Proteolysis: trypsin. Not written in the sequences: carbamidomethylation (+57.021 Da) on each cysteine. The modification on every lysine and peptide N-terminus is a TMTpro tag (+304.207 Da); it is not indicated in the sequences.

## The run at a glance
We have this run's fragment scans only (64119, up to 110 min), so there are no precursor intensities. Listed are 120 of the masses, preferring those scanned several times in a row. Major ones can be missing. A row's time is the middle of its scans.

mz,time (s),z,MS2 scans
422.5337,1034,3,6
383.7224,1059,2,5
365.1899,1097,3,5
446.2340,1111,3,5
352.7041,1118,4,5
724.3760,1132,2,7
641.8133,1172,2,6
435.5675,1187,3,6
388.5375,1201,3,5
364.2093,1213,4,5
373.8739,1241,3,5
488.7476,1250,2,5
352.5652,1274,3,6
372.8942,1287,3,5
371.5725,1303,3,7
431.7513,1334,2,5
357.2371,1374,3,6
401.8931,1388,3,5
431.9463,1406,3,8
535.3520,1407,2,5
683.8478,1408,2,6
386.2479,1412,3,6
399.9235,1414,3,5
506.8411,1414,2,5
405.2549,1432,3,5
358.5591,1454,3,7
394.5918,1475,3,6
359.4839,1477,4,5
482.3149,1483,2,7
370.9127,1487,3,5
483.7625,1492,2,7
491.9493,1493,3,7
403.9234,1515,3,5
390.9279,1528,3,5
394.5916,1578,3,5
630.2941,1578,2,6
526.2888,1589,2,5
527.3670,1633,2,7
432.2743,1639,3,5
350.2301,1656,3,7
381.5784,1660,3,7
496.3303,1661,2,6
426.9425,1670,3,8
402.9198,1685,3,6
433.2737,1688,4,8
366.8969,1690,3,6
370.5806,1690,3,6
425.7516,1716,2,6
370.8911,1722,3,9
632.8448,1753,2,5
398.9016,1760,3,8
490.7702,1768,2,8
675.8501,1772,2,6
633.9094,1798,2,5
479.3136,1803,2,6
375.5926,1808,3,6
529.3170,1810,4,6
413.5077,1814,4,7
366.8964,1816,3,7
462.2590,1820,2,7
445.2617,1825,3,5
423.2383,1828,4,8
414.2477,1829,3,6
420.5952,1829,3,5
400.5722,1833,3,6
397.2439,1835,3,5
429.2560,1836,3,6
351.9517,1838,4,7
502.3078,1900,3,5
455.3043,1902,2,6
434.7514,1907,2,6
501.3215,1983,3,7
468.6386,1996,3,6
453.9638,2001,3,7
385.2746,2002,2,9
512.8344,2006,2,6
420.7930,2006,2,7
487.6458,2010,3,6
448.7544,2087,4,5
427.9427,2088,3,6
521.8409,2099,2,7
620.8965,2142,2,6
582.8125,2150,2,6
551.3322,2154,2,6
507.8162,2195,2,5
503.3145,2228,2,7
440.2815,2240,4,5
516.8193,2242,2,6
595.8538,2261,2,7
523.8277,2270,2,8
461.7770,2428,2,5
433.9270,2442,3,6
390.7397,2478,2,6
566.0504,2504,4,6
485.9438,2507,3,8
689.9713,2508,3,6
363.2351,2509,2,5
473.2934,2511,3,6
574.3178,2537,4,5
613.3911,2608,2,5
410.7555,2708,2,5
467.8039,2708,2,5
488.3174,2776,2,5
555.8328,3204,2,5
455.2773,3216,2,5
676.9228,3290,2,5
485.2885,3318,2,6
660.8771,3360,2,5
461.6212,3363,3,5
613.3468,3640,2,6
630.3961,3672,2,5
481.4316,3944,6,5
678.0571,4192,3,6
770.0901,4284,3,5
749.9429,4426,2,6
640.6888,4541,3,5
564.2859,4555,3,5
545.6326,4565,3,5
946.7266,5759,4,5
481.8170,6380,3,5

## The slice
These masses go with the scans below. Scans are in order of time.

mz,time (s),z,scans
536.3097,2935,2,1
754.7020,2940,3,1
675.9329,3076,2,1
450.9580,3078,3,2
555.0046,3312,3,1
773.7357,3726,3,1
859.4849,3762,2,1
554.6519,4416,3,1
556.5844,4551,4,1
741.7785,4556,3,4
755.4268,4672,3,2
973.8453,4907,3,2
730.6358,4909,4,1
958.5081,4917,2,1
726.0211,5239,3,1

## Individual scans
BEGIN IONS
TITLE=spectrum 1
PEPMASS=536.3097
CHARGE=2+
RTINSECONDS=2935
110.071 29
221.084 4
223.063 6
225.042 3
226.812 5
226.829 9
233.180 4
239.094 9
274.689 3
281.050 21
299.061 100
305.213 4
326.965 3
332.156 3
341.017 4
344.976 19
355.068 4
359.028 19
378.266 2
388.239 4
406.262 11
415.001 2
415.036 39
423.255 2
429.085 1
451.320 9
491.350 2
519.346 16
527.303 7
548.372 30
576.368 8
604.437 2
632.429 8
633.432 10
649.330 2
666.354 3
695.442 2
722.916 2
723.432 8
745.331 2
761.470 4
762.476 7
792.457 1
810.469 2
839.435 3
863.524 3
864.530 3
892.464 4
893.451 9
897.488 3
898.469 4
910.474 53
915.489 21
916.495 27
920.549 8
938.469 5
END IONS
Peak labels: 305.213 whole tag, 332.156 y3-NH3+, 378.266 a1+, 406.262 b1+, 491.350 a2+, 519.346 b2+, 527.303 p-H2O++, 548.372 a3+, 576.368 b3+, 649.330 y6-NH3+, 666.354 y6+, 695.442 a4+, 723.432 b4+, 792.457 b5-H2O+, 810.469 b5+, 897.488 b6+
First choice: TIGFSSR
Estimated confidence: 99%

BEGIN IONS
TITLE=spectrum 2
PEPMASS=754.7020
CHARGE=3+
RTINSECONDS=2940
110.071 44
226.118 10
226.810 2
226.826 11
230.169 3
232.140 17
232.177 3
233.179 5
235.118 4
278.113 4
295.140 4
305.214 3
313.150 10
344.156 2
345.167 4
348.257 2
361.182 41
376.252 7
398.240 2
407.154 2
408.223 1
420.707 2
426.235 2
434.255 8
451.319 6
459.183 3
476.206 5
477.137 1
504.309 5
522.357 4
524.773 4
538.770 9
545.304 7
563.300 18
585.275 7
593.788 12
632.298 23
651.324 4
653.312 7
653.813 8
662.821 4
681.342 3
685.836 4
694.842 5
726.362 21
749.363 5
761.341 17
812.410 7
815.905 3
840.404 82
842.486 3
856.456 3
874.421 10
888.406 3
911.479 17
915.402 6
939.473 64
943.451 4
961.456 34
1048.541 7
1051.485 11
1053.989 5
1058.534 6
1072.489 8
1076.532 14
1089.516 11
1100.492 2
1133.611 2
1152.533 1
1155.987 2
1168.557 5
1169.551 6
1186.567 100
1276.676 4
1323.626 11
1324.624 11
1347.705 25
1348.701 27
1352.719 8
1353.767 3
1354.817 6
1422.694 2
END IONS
Peak labels: 110.071 imm(H), 226.118 PQ internal, 232.140 y2+, 235.118 HP internal, 278.113 YN internal, 295.140 PQS-H2O internal, 305.214 whole tag, 313.150 PQS internal, 344.156 y3-NH3+, 361.182 y3+, 407.154 EYN internal, 426.235 PQSI internal, 434.255 b1+, 459.183 y4-NH3+, 476.206 y4+, 538.770 b6++, 563.300 b2+, 585.275 y11-NH3++, 593.788 y11++, 632.298 y6+, 651.324 b8++, 653.312 y12-H2O++, 653.813 y12-H2O++ isotope, 685.836 b9-H2O++, 694.842 b9++, 726.362 b3+, 761.341 y7+, 812.410 a4+, 815.905 b11++, 840.404 b4+, 874.421 y8+, 911.479 a5+, 939.473 b5+, 943.451 y9-H2O+, 961.456 y9+, 1048.541 a6+, 1072.489 y10-NH3+, 1076.532 b6+, 1089.516 y10+, 1168.557 y11-H2O+, 1169.551 y11-NH3+, 1186.567 y11+, 1323.626 y12+, 1324.624 y12+ isotope, 1422.694 y13+
First choice: EEYNVHPQSIEGVDEGR
Estimated confidence: 99%

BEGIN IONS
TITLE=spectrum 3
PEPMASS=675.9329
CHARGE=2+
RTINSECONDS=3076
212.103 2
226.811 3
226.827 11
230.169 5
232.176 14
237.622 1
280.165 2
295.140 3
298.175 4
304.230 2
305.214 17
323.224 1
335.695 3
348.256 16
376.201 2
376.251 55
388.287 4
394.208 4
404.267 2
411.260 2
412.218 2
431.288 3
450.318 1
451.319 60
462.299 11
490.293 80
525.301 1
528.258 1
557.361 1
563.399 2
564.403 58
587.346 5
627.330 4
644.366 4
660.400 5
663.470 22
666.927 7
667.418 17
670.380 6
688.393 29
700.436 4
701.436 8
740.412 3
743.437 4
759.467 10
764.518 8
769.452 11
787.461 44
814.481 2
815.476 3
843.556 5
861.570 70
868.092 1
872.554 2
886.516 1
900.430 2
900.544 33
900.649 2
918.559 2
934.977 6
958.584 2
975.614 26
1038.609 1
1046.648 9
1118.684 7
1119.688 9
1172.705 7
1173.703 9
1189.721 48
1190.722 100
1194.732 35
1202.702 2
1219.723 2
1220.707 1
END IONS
Peak labels: 212.103 NP internal, 280.165 PTV-H2O internal, 298.175 PTV internal, 305.214 whole tag, 348.256 a1+, 376.251 b1+, 411.260 PTVI internal, 412.218 NPTV internal, 431.288 y5++, 451.319 y1+, 462.299 a2+, 490.293 b2+, 564.403 y2+, 587.346 b3+, 660.400 a4+, 663.470 y3+, 666.927 p-H2O++, 667.418 p-NH3++, 670.380 b4-H2O+, 688.393 b4+, 759.467 a5+, 764.518 y4+, 769.452 b5-H2O+, 787.461 b5+, 843.556 y5-H2O+, 861.570 y5+, 872.554 a6+, 900.544 b6+, 958.584 y6-NH3+, 975.614 y6+
First choice: ANPTVIK
Estimated confidence: 99%

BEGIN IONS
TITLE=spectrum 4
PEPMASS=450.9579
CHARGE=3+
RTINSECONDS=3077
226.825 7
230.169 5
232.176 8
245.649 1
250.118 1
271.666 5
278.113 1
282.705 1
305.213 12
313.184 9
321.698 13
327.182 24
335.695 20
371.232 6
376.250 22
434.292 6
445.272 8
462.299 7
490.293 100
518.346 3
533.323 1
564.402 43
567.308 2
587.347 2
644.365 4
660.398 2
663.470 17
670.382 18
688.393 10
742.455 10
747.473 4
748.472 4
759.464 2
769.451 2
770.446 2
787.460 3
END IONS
Same neutral mass as scan 3, in a different charge state and at about the same time. Shared peaks include scan 3's b1+, b2+, b3+, b4+, b5+, y2+ and y3+.
Peak labels: 282.705 y2++, 305.213 whole tag, 376.250 b1+, 434.292 y1-NH3+, 462.299 a2+, 490.293 b2+, 564.402 y2+, 587.347 b3+, 660.398 a4+, 663.470 y3+, 670.382 b4-H2O+, 688.393 b4+, 759.464 a5+, 769.451 b5-H2O+, 787.460 b5+
First choice: ANPTVIK
Estimated confidence: 98%

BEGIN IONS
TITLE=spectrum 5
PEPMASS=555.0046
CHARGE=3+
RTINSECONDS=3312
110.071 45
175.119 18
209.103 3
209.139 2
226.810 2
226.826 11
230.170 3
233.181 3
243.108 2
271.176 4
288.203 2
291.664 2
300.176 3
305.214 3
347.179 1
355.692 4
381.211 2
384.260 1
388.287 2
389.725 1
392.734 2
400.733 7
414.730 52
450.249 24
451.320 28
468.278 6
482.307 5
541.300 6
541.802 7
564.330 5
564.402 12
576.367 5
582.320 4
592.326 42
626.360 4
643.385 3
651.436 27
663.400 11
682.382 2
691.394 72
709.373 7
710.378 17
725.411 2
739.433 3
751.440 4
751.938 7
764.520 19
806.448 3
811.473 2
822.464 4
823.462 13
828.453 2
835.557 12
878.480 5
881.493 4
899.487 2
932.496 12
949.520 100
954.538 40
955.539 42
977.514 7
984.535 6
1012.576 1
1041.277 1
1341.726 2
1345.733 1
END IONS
Peak labels: 110.071 imm(H), 209.103 HA internal, 305.214 whole tag, 414.730 b5++, 450.249 b6++, 451.320 y1+, 541.300 b8-H2O++, 541.802 b8-H2O++ isotope, 564.330 a3+, 564.402 y2+, 592.326 b3+, 651.436 y3+, 663.400 a4+, 691.394 b4+, 764.520 y4+, 828.453 b5+, 835.557 y5+, 899.487 b6+, 1012.576 b7+
First choice: TGEVHALSIK
Estimated confidence: 99%

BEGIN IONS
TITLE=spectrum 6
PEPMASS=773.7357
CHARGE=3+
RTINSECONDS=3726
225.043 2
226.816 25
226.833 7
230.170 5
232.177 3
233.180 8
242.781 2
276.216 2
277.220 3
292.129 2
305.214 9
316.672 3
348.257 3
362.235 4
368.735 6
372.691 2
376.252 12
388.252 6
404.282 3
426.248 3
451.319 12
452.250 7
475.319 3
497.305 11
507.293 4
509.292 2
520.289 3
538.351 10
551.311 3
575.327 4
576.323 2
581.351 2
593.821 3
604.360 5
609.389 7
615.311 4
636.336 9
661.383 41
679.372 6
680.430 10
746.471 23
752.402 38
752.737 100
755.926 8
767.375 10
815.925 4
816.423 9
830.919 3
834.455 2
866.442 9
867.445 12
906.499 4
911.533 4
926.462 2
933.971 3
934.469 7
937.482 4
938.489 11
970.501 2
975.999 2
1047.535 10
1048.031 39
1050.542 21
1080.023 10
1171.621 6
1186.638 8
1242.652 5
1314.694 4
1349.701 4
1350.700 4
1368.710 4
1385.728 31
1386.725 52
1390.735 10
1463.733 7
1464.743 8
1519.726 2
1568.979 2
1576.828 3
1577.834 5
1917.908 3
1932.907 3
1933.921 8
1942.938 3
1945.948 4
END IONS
Peak labels: 305.214 whole tag, 368.735 y3++, 426.248 y4++, 452.250 b1+, 520.289 y6++, 551.311 b2-CH4SO+, 593.821 y7++, 615.311 b2+, 679.372 b3-CH4SO+, 752.402 p-CH4SO+++, 752.737 p-CH4SO+++ isotope, 834.455 y4-NH3+, 906.499 b5-CH4SO+, 970.501 b5+, 1186.638 y7+, 1349.701 y8+, 1350.700 y8+ isotope, 1463.733 y9+, 1464.743 y9+ isotope, 1576.828 y10+, 1577.834 y10+ isotope
First choice: M(+15.99)YQINYFTSDKER
Estimated confidence: 90%
Probably co-isolated: AMEMVAASK (2+), giving 451.319 y1+, 507.293 b2+, 538.351 y2+, 609.389 y3+, 636.336 b3+, 680.430 y4+, 767.375 b4+, 866.442 b5+, 937.482 b6+

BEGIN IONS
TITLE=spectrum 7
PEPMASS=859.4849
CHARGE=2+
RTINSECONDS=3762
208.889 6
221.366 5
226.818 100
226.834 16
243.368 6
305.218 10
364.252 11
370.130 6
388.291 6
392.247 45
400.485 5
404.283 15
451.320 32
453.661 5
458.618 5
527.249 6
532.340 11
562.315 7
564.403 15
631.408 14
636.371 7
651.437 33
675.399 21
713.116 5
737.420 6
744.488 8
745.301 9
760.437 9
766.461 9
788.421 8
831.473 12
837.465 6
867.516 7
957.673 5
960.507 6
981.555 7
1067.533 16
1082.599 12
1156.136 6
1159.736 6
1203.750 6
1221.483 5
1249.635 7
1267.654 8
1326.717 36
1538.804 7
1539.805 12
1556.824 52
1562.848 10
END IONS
Peak labels: 364.252 a1+, 392.247 b1+, 451.320 y1+, 564.403 y2+, 636.371 b3+, 651.437 y3+, 737.420 b4+, 766.461 y4+, 867.516 y5+, 981.555 y6+, 1067.533 b7+, 1082.599 y7+, 1249.635 b9-H2O+, 1267.654 b9+, 1326.717 y9+
First choice: SPFTNTDSLK
Estimated confidence: 99%

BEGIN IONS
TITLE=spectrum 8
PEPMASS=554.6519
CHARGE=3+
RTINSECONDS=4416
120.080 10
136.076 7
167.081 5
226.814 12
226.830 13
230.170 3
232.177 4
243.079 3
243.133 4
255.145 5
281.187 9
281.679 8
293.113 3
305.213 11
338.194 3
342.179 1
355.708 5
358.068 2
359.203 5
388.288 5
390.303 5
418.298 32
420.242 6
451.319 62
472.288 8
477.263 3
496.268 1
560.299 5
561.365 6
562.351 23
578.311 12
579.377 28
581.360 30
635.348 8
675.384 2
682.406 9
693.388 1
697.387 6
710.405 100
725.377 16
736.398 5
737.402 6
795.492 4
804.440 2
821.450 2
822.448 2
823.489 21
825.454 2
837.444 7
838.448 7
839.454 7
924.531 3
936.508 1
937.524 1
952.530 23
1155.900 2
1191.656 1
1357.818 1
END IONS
Peak labels: 136.076 imm(Y), 243.133 EL internal, 281.679 y2-NH3++, 293.113 YE internal, 305.213 whole tag, 355.708 y3++, 390.303 a1+, 418.298 b1+, 451.319 y1+, 561.365 y2-H2O+, 562.351 y2-NH3+, 579.377 y2+, 581.360 b2+, 682.406 a3+, 693.388 y3-NH3+, 710.405 b3+, 795.492 a4+, 821.450 y4-H2O+, 823.489 b4+, 839.454 y4+, 924.531 a5+, 952.530 b5+
First choice: LYELEMQK
Estimated confidence: 99%

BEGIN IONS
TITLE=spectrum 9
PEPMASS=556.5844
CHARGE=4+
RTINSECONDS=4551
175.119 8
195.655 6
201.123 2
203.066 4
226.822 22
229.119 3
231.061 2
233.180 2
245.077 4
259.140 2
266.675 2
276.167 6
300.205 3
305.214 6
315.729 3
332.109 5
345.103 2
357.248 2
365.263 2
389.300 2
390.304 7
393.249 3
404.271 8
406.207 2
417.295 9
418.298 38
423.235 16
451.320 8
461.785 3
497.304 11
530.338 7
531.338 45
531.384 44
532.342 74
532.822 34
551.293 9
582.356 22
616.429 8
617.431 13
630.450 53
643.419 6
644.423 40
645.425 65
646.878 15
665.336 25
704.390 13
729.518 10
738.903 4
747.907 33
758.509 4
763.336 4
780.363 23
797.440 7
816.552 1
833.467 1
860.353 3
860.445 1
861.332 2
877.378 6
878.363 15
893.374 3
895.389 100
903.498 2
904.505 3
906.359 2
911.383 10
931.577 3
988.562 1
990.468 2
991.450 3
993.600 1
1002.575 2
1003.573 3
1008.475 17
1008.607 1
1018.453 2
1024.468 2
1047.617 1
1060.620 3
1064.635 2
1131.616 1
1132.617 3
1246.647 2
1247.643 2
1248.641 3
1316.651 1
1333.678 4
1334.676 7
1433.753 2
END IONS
Peak labels: 305.214 whole tag, 332.109 SDE internal, 390.304 a1+, 404.271 y4++, 418.298 b1+, 451.320 y1+, 461.785 y5++, 497.304 y6++, 531.384 b2+, 532.822 y7++, 582.356 y8++, 630.450 b3+, 646.878 y9++, 704.390 y10++, 729.518 b4+, 738.903 y11-H2O++, 747.907 y11++, 797.440 y12++, 816.552 b5+, 931.577 b6+, 993.600 y6+, 1047.617 y7-NH3+, 1060.620 b7+, 1064.635 y7+
First choice: IIVVSDEVAADTVRK
Estimated confidence: 99%

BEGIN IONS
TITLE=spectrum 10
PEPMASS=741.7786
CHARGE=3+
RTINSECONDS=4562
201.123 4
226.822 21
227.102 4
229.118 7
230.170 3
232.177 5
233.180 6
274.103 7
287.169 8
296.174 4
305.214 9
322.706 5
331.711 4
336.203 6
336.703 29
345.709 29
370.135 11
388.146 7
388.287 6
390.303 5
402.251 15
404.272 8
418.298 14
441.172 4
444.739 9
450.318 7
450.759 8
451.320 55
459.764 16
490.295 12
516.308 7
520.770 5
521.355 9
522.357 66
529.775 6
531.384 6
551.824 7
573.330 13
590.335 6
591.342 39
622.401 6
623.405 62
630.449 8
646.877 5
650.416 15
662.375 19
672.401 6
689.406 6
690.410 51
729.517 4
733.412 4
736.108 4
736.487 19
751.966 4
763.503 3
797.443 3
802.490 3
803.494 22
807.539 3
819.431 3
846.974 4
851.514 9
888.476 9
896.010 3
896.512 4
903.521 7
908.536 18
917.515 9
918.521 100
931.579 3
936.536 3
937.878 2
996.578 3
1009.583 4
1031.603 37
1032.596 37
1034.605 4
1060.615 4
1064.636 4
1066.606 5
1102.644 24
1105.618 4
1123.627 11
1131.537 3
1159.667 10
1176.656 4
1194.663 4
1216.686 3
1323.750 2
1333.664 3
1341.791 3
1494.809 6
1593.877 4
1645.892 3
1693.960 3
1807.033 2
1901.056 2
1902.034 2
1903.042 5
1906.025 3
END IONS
The same neutral mass as scan 9, in a different charge state and at about the same time. The peaks in common include that scan's b4+, b6+, b7+, y1+, y4++, y7+, y9++ and y12++.
Peak labels: 305.214 whole tag, 390.303 a1+, 404.272 y4++, 418.298 b1+, 451.320 y1+, 531.384 b2+, 630.449 b3+, 646.877 y9++, 729.517 b4+, 736.108 p-NH3+++, 797.443 y12++, 807.539 y4+, 846.974 y13++, 903.521 y14++, 931.579 b6+, 1060.615 b7+, 1064.636 y7+, 1494.809 y11+, 1593.877 y12+
First choice: IIVVSDEVAADTVRK
Estimated confidence: 90%
Probably co-isolated: GQTVLDLAGGTGDLTAK (3+), giving 490.295 b2+, 522.357 y2+, 591.342 b3+, 623.405 y3+, 690.410 b4+, 736.487 y4+, 803.494 b5+, 851.514 y5+, 908.536 y6+, 918.521 b6+, 1009.583 y7+, 1031.603 b7+, 1066.606 y8+, 1102.644 b8+, 1123.627 y9+, 1159.667 b9+, 1194.663 y10+, 1216.686 b10+

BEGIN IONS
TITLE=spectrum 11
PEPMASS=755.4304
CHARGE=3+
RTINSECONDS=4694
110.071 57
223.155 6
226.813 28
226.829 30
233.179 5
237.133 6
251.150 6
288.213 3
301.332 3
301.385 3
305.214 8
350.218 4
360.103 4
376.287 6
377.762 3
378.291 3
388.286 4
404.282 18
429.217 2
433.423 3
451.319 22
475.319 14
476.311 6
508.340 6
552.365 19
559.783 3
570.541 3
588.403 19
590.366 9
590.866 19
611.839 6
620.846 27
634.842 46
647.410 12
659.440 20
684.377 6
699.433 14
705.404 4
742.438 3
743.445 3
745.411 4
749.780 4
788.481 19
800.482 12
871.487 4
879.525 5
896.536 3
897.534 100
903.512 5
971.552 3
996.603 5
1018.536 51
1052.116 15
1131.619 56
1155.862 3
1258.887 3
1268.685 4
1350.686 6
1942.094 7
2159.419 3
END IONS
Peak labels: 110.071 imm(H), 223.155 LH-CO internal, 237.133 HV internal, 251.150 LH internal, 305.214 whole tag, 350.218 y3++, 360.103 EN(+0.98)D internal, 376.287 a1+, 404.282 b1+, 451.319 y1+, 475.319 b2+, 552.365 y2+, 588.403 b3+, 634.842 b9++, 659.440 b4+, 684.377 b10++, 699.433 y3+, 788.481 b5+, 800.482 y4+, 879.525 y5-H2O+, 897.534 y5+, 903.512 b6+, 996.603 y6+, 1018.536 b7+, 1131.619 b8+, 1268.685 b9+
First choice: VALAEN(+0.98)DLHVPTFTK
Estimated confidence: 99%

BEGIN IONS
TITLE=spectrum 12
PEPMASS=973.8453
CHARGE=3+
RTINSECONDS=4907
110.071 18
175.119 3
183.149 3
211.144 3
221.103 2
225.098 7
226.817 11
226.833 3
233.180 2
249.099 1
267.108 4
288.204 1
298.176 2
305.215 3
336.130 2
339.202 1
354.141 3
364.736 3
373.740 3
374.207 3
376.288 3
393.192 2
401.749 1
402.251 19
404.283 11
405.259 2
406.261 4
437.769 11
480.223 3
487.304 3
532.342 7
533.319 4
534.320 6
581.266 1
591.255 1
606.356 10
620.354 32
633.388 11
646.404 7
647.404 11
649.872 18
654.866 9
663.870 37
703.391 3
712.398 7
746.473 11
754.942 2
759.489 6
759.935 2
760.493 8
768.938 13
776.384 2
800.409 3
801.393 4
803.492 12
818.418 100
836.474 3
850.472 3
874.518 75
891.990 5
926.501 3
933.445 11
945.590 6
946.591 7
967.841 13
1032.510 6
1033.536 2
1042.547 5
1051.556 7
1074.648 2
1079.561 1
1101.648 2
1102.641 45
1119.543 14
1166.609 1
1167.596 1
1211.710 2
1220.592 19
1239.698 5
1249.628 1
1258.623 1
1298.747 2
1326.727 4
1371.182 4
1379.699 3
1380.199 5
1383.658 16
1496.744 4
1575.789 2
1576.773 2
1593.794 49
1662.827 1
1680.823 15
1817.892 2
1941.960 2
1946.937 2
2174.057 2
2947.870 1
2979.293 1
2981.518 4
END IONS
Peak labels: 110.071 imm(H), 175.119 y1+, 183.149 PL-CO internal, 211.144 PL internal, 225.098 HS internal, 249.099 EH-H2O internal, 267.108 EH internal, 298.176 SPL internal, 305.215 whole tag, 336.130 EHS-H2O internal, 339.202 PLQ internal, 354.141 EHS internal, 374.207 PLY internal, 376.288 a1+, 393.192 y3+, 404.283 b1+, 480.223 y4+, 532.342 b2+, 591.255 y5-NH3+, 620.354 b9++, 633.388 b3+, 654.866 b10-H2O++, 663.870 b10++, 703.391 b11-H2O++, 712.398 b11++, 746.473 b4+, 759.935 b12-H2O++, 768.938 b12++, 800.409 y7-H2O+, 801.393 y7-NH3+, 803.492 b5+, 818.418 y7+, 850.472 b13++, 891.990 b14-H2O++, 933.445 y8+, 967.841 p-H2O+++, 1032.510 y9+, 1042.547 b17-H2O++, 1051.556 b17++, 1074.648 a8+, 1102.641 b8+, 1119.543 y10+, 1211.710 a9+, 1220.592 y11+, 1239.698 b9+, 1249.628 y23-H2O++, 1258.623 y23++, 1326.727 b10+, 1383.658 y12+, 1496.744 y13+, 1575.789 y14-H2O+, 1576.773 y14-NH3+, 1593.794 y14+, 1662.827 y15-H2O+, 1680.823 y15+, 1817.892 y16+, 1946.937 y17+, 2174.057 y20+
First choice: VQTLGAVEHSPLYTSVDPLQSMSR
Estimated confidence: 99%

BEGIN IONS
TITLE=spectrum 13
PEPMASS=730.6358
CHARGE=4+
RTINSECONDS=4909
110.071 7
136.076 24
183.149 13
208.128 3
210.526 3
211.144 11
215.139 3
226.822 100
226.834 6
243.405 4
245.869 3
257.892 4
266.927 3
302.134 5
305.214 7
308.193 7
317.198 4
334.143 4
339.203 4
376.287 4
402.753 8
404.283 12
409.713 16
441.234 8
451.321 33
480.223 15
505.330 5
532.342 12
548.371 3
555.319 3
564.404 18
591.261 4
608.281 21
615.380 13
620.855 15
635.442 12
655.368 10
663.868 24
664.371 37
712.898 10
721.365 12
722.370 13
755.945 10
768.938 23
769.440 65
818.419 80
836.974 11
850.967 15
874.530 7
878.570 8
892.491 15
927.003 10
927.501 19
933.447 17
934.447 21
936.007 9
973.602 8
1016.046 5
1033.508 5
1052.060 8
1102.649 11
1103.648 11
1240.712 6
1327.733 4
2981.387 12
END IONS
The same neutral mass as scan 12, at another charge and at about the same time. Recurring here: that scan's b1+, b2+, b8+, b10++, b12++, y4+, y7+ and y8+.
Peak labels: 110.071 imm(H), 136.076 imm(Y), 302.134 SVD internal, 305.214 whole tag, 339.203 PLQ internal, 376.287 a1+, 404.283 b1+, 409.713 y7++, 480.223 y4+, 532.342 b2+, 591.261 y5-NH3+, 608.281 y5+, 615.380 b3-H2O+, 663.868 b10++, 664.371 b10++ isotope, 721.365 y6+, 768.938 b12++, 818.419 y7+, 874.530 b6+, 933.447 y8+, 973.602 b7+, 1102.649 b8+, 1103.648 b8+ isotope
First choice: VQTLGAVEHSPLYTSVDPLQSMSR
Estimated confidence: 99%

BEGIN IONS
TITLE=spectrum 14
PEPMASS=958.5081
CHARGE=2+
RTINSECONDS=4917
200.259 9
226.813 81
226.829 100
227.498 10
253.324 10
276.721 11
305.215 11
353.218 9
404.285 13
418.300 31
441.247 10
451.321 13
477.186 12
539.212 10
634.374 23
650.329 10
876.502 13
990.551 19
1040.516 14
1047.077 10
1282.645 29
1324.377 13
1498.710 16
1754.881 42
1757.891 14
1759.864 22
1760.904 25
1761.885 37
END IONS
Peak labels: 305.215 whole tag, 418.300 b1+, 634.374 b3+, 650.329 y6+, 876.502 b5+, 990.551 b6+, 1040.516 y9+, 1282.645 y11+, 1498.710 y13+
First choice: LTDLENIYGPSSFR
Estimated confidence: 90%

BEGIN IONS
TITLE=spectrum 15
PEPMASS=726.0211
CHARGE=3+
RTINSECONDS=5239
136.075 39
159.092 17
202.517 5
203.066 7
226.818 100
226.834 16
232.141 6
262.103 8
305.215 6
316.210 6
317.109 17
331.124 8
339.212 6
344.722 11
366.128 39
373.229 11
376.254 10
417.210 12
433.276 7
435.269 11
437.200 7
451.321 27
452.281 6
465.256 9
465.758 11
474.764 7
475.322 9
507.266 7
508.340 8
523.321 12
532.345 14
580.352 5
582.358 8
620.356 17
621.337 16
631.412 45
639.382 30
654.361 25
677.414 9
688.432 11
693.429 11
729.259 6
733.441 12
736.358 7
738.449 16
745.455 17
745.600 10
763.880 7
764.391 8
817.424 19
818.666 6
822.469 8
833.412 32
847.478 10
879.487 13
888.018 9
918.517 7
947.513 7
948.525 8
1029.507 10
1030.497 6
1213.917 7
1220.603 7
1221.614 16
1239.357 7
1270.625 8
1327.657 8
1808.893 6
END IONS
Peak labels: 136.075 imm(Y), 159.092 imm(W), 305.215 whole tag, 417.210 y7++, 435.269 y3+, 452.281 b1+, 523.321 b2+, 621.337 y5+, 654.361 b3+, 736.358 y6+, 817.424 b4+, 833.412 y7+, 1029.507 b6+
First choice: FAMYPDWQPDADFIR
Estimated confidence: 99%
Probably co-isolated: QFIEGFEDGIVGMK (3+), giving 451.321 y1+, 582.358 y2+, 639.382 y3+, 693.429 b3+, 738.449 y4+, 822.469 b4+, 879.487 b5+, 1270.625 b8+

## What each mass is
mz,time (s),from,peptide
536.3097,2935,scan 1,TIGFSSR
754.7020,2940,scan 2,EEYNVHPQSIEGVDEGR
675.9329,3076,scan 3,ANPTVIK
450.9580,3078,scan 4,ANPTVIK
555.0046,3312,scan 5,TGEVHALSIK
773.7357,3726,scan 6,M(+15.99)YQINYFTSDKER
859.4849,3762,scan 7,SPFTNTDSLK
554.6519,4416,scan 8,LYELEMQK
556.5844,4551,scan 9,IIVVSDEVAADTVRK
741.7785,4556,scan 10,IIVVSDEVAADTVRK
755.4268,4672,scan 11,VALAEN(+0.98)DLHVPTFTK
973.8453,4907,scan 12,VQTLGAVEHSPLYTSVDPLQSMSR
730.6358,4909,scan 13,VQTLGAVEHSPLYTSVDPLQSMSR
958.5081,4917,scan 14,LTDLENIYGPSSFR
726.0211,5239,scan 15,FAMYPDWQPDADFIR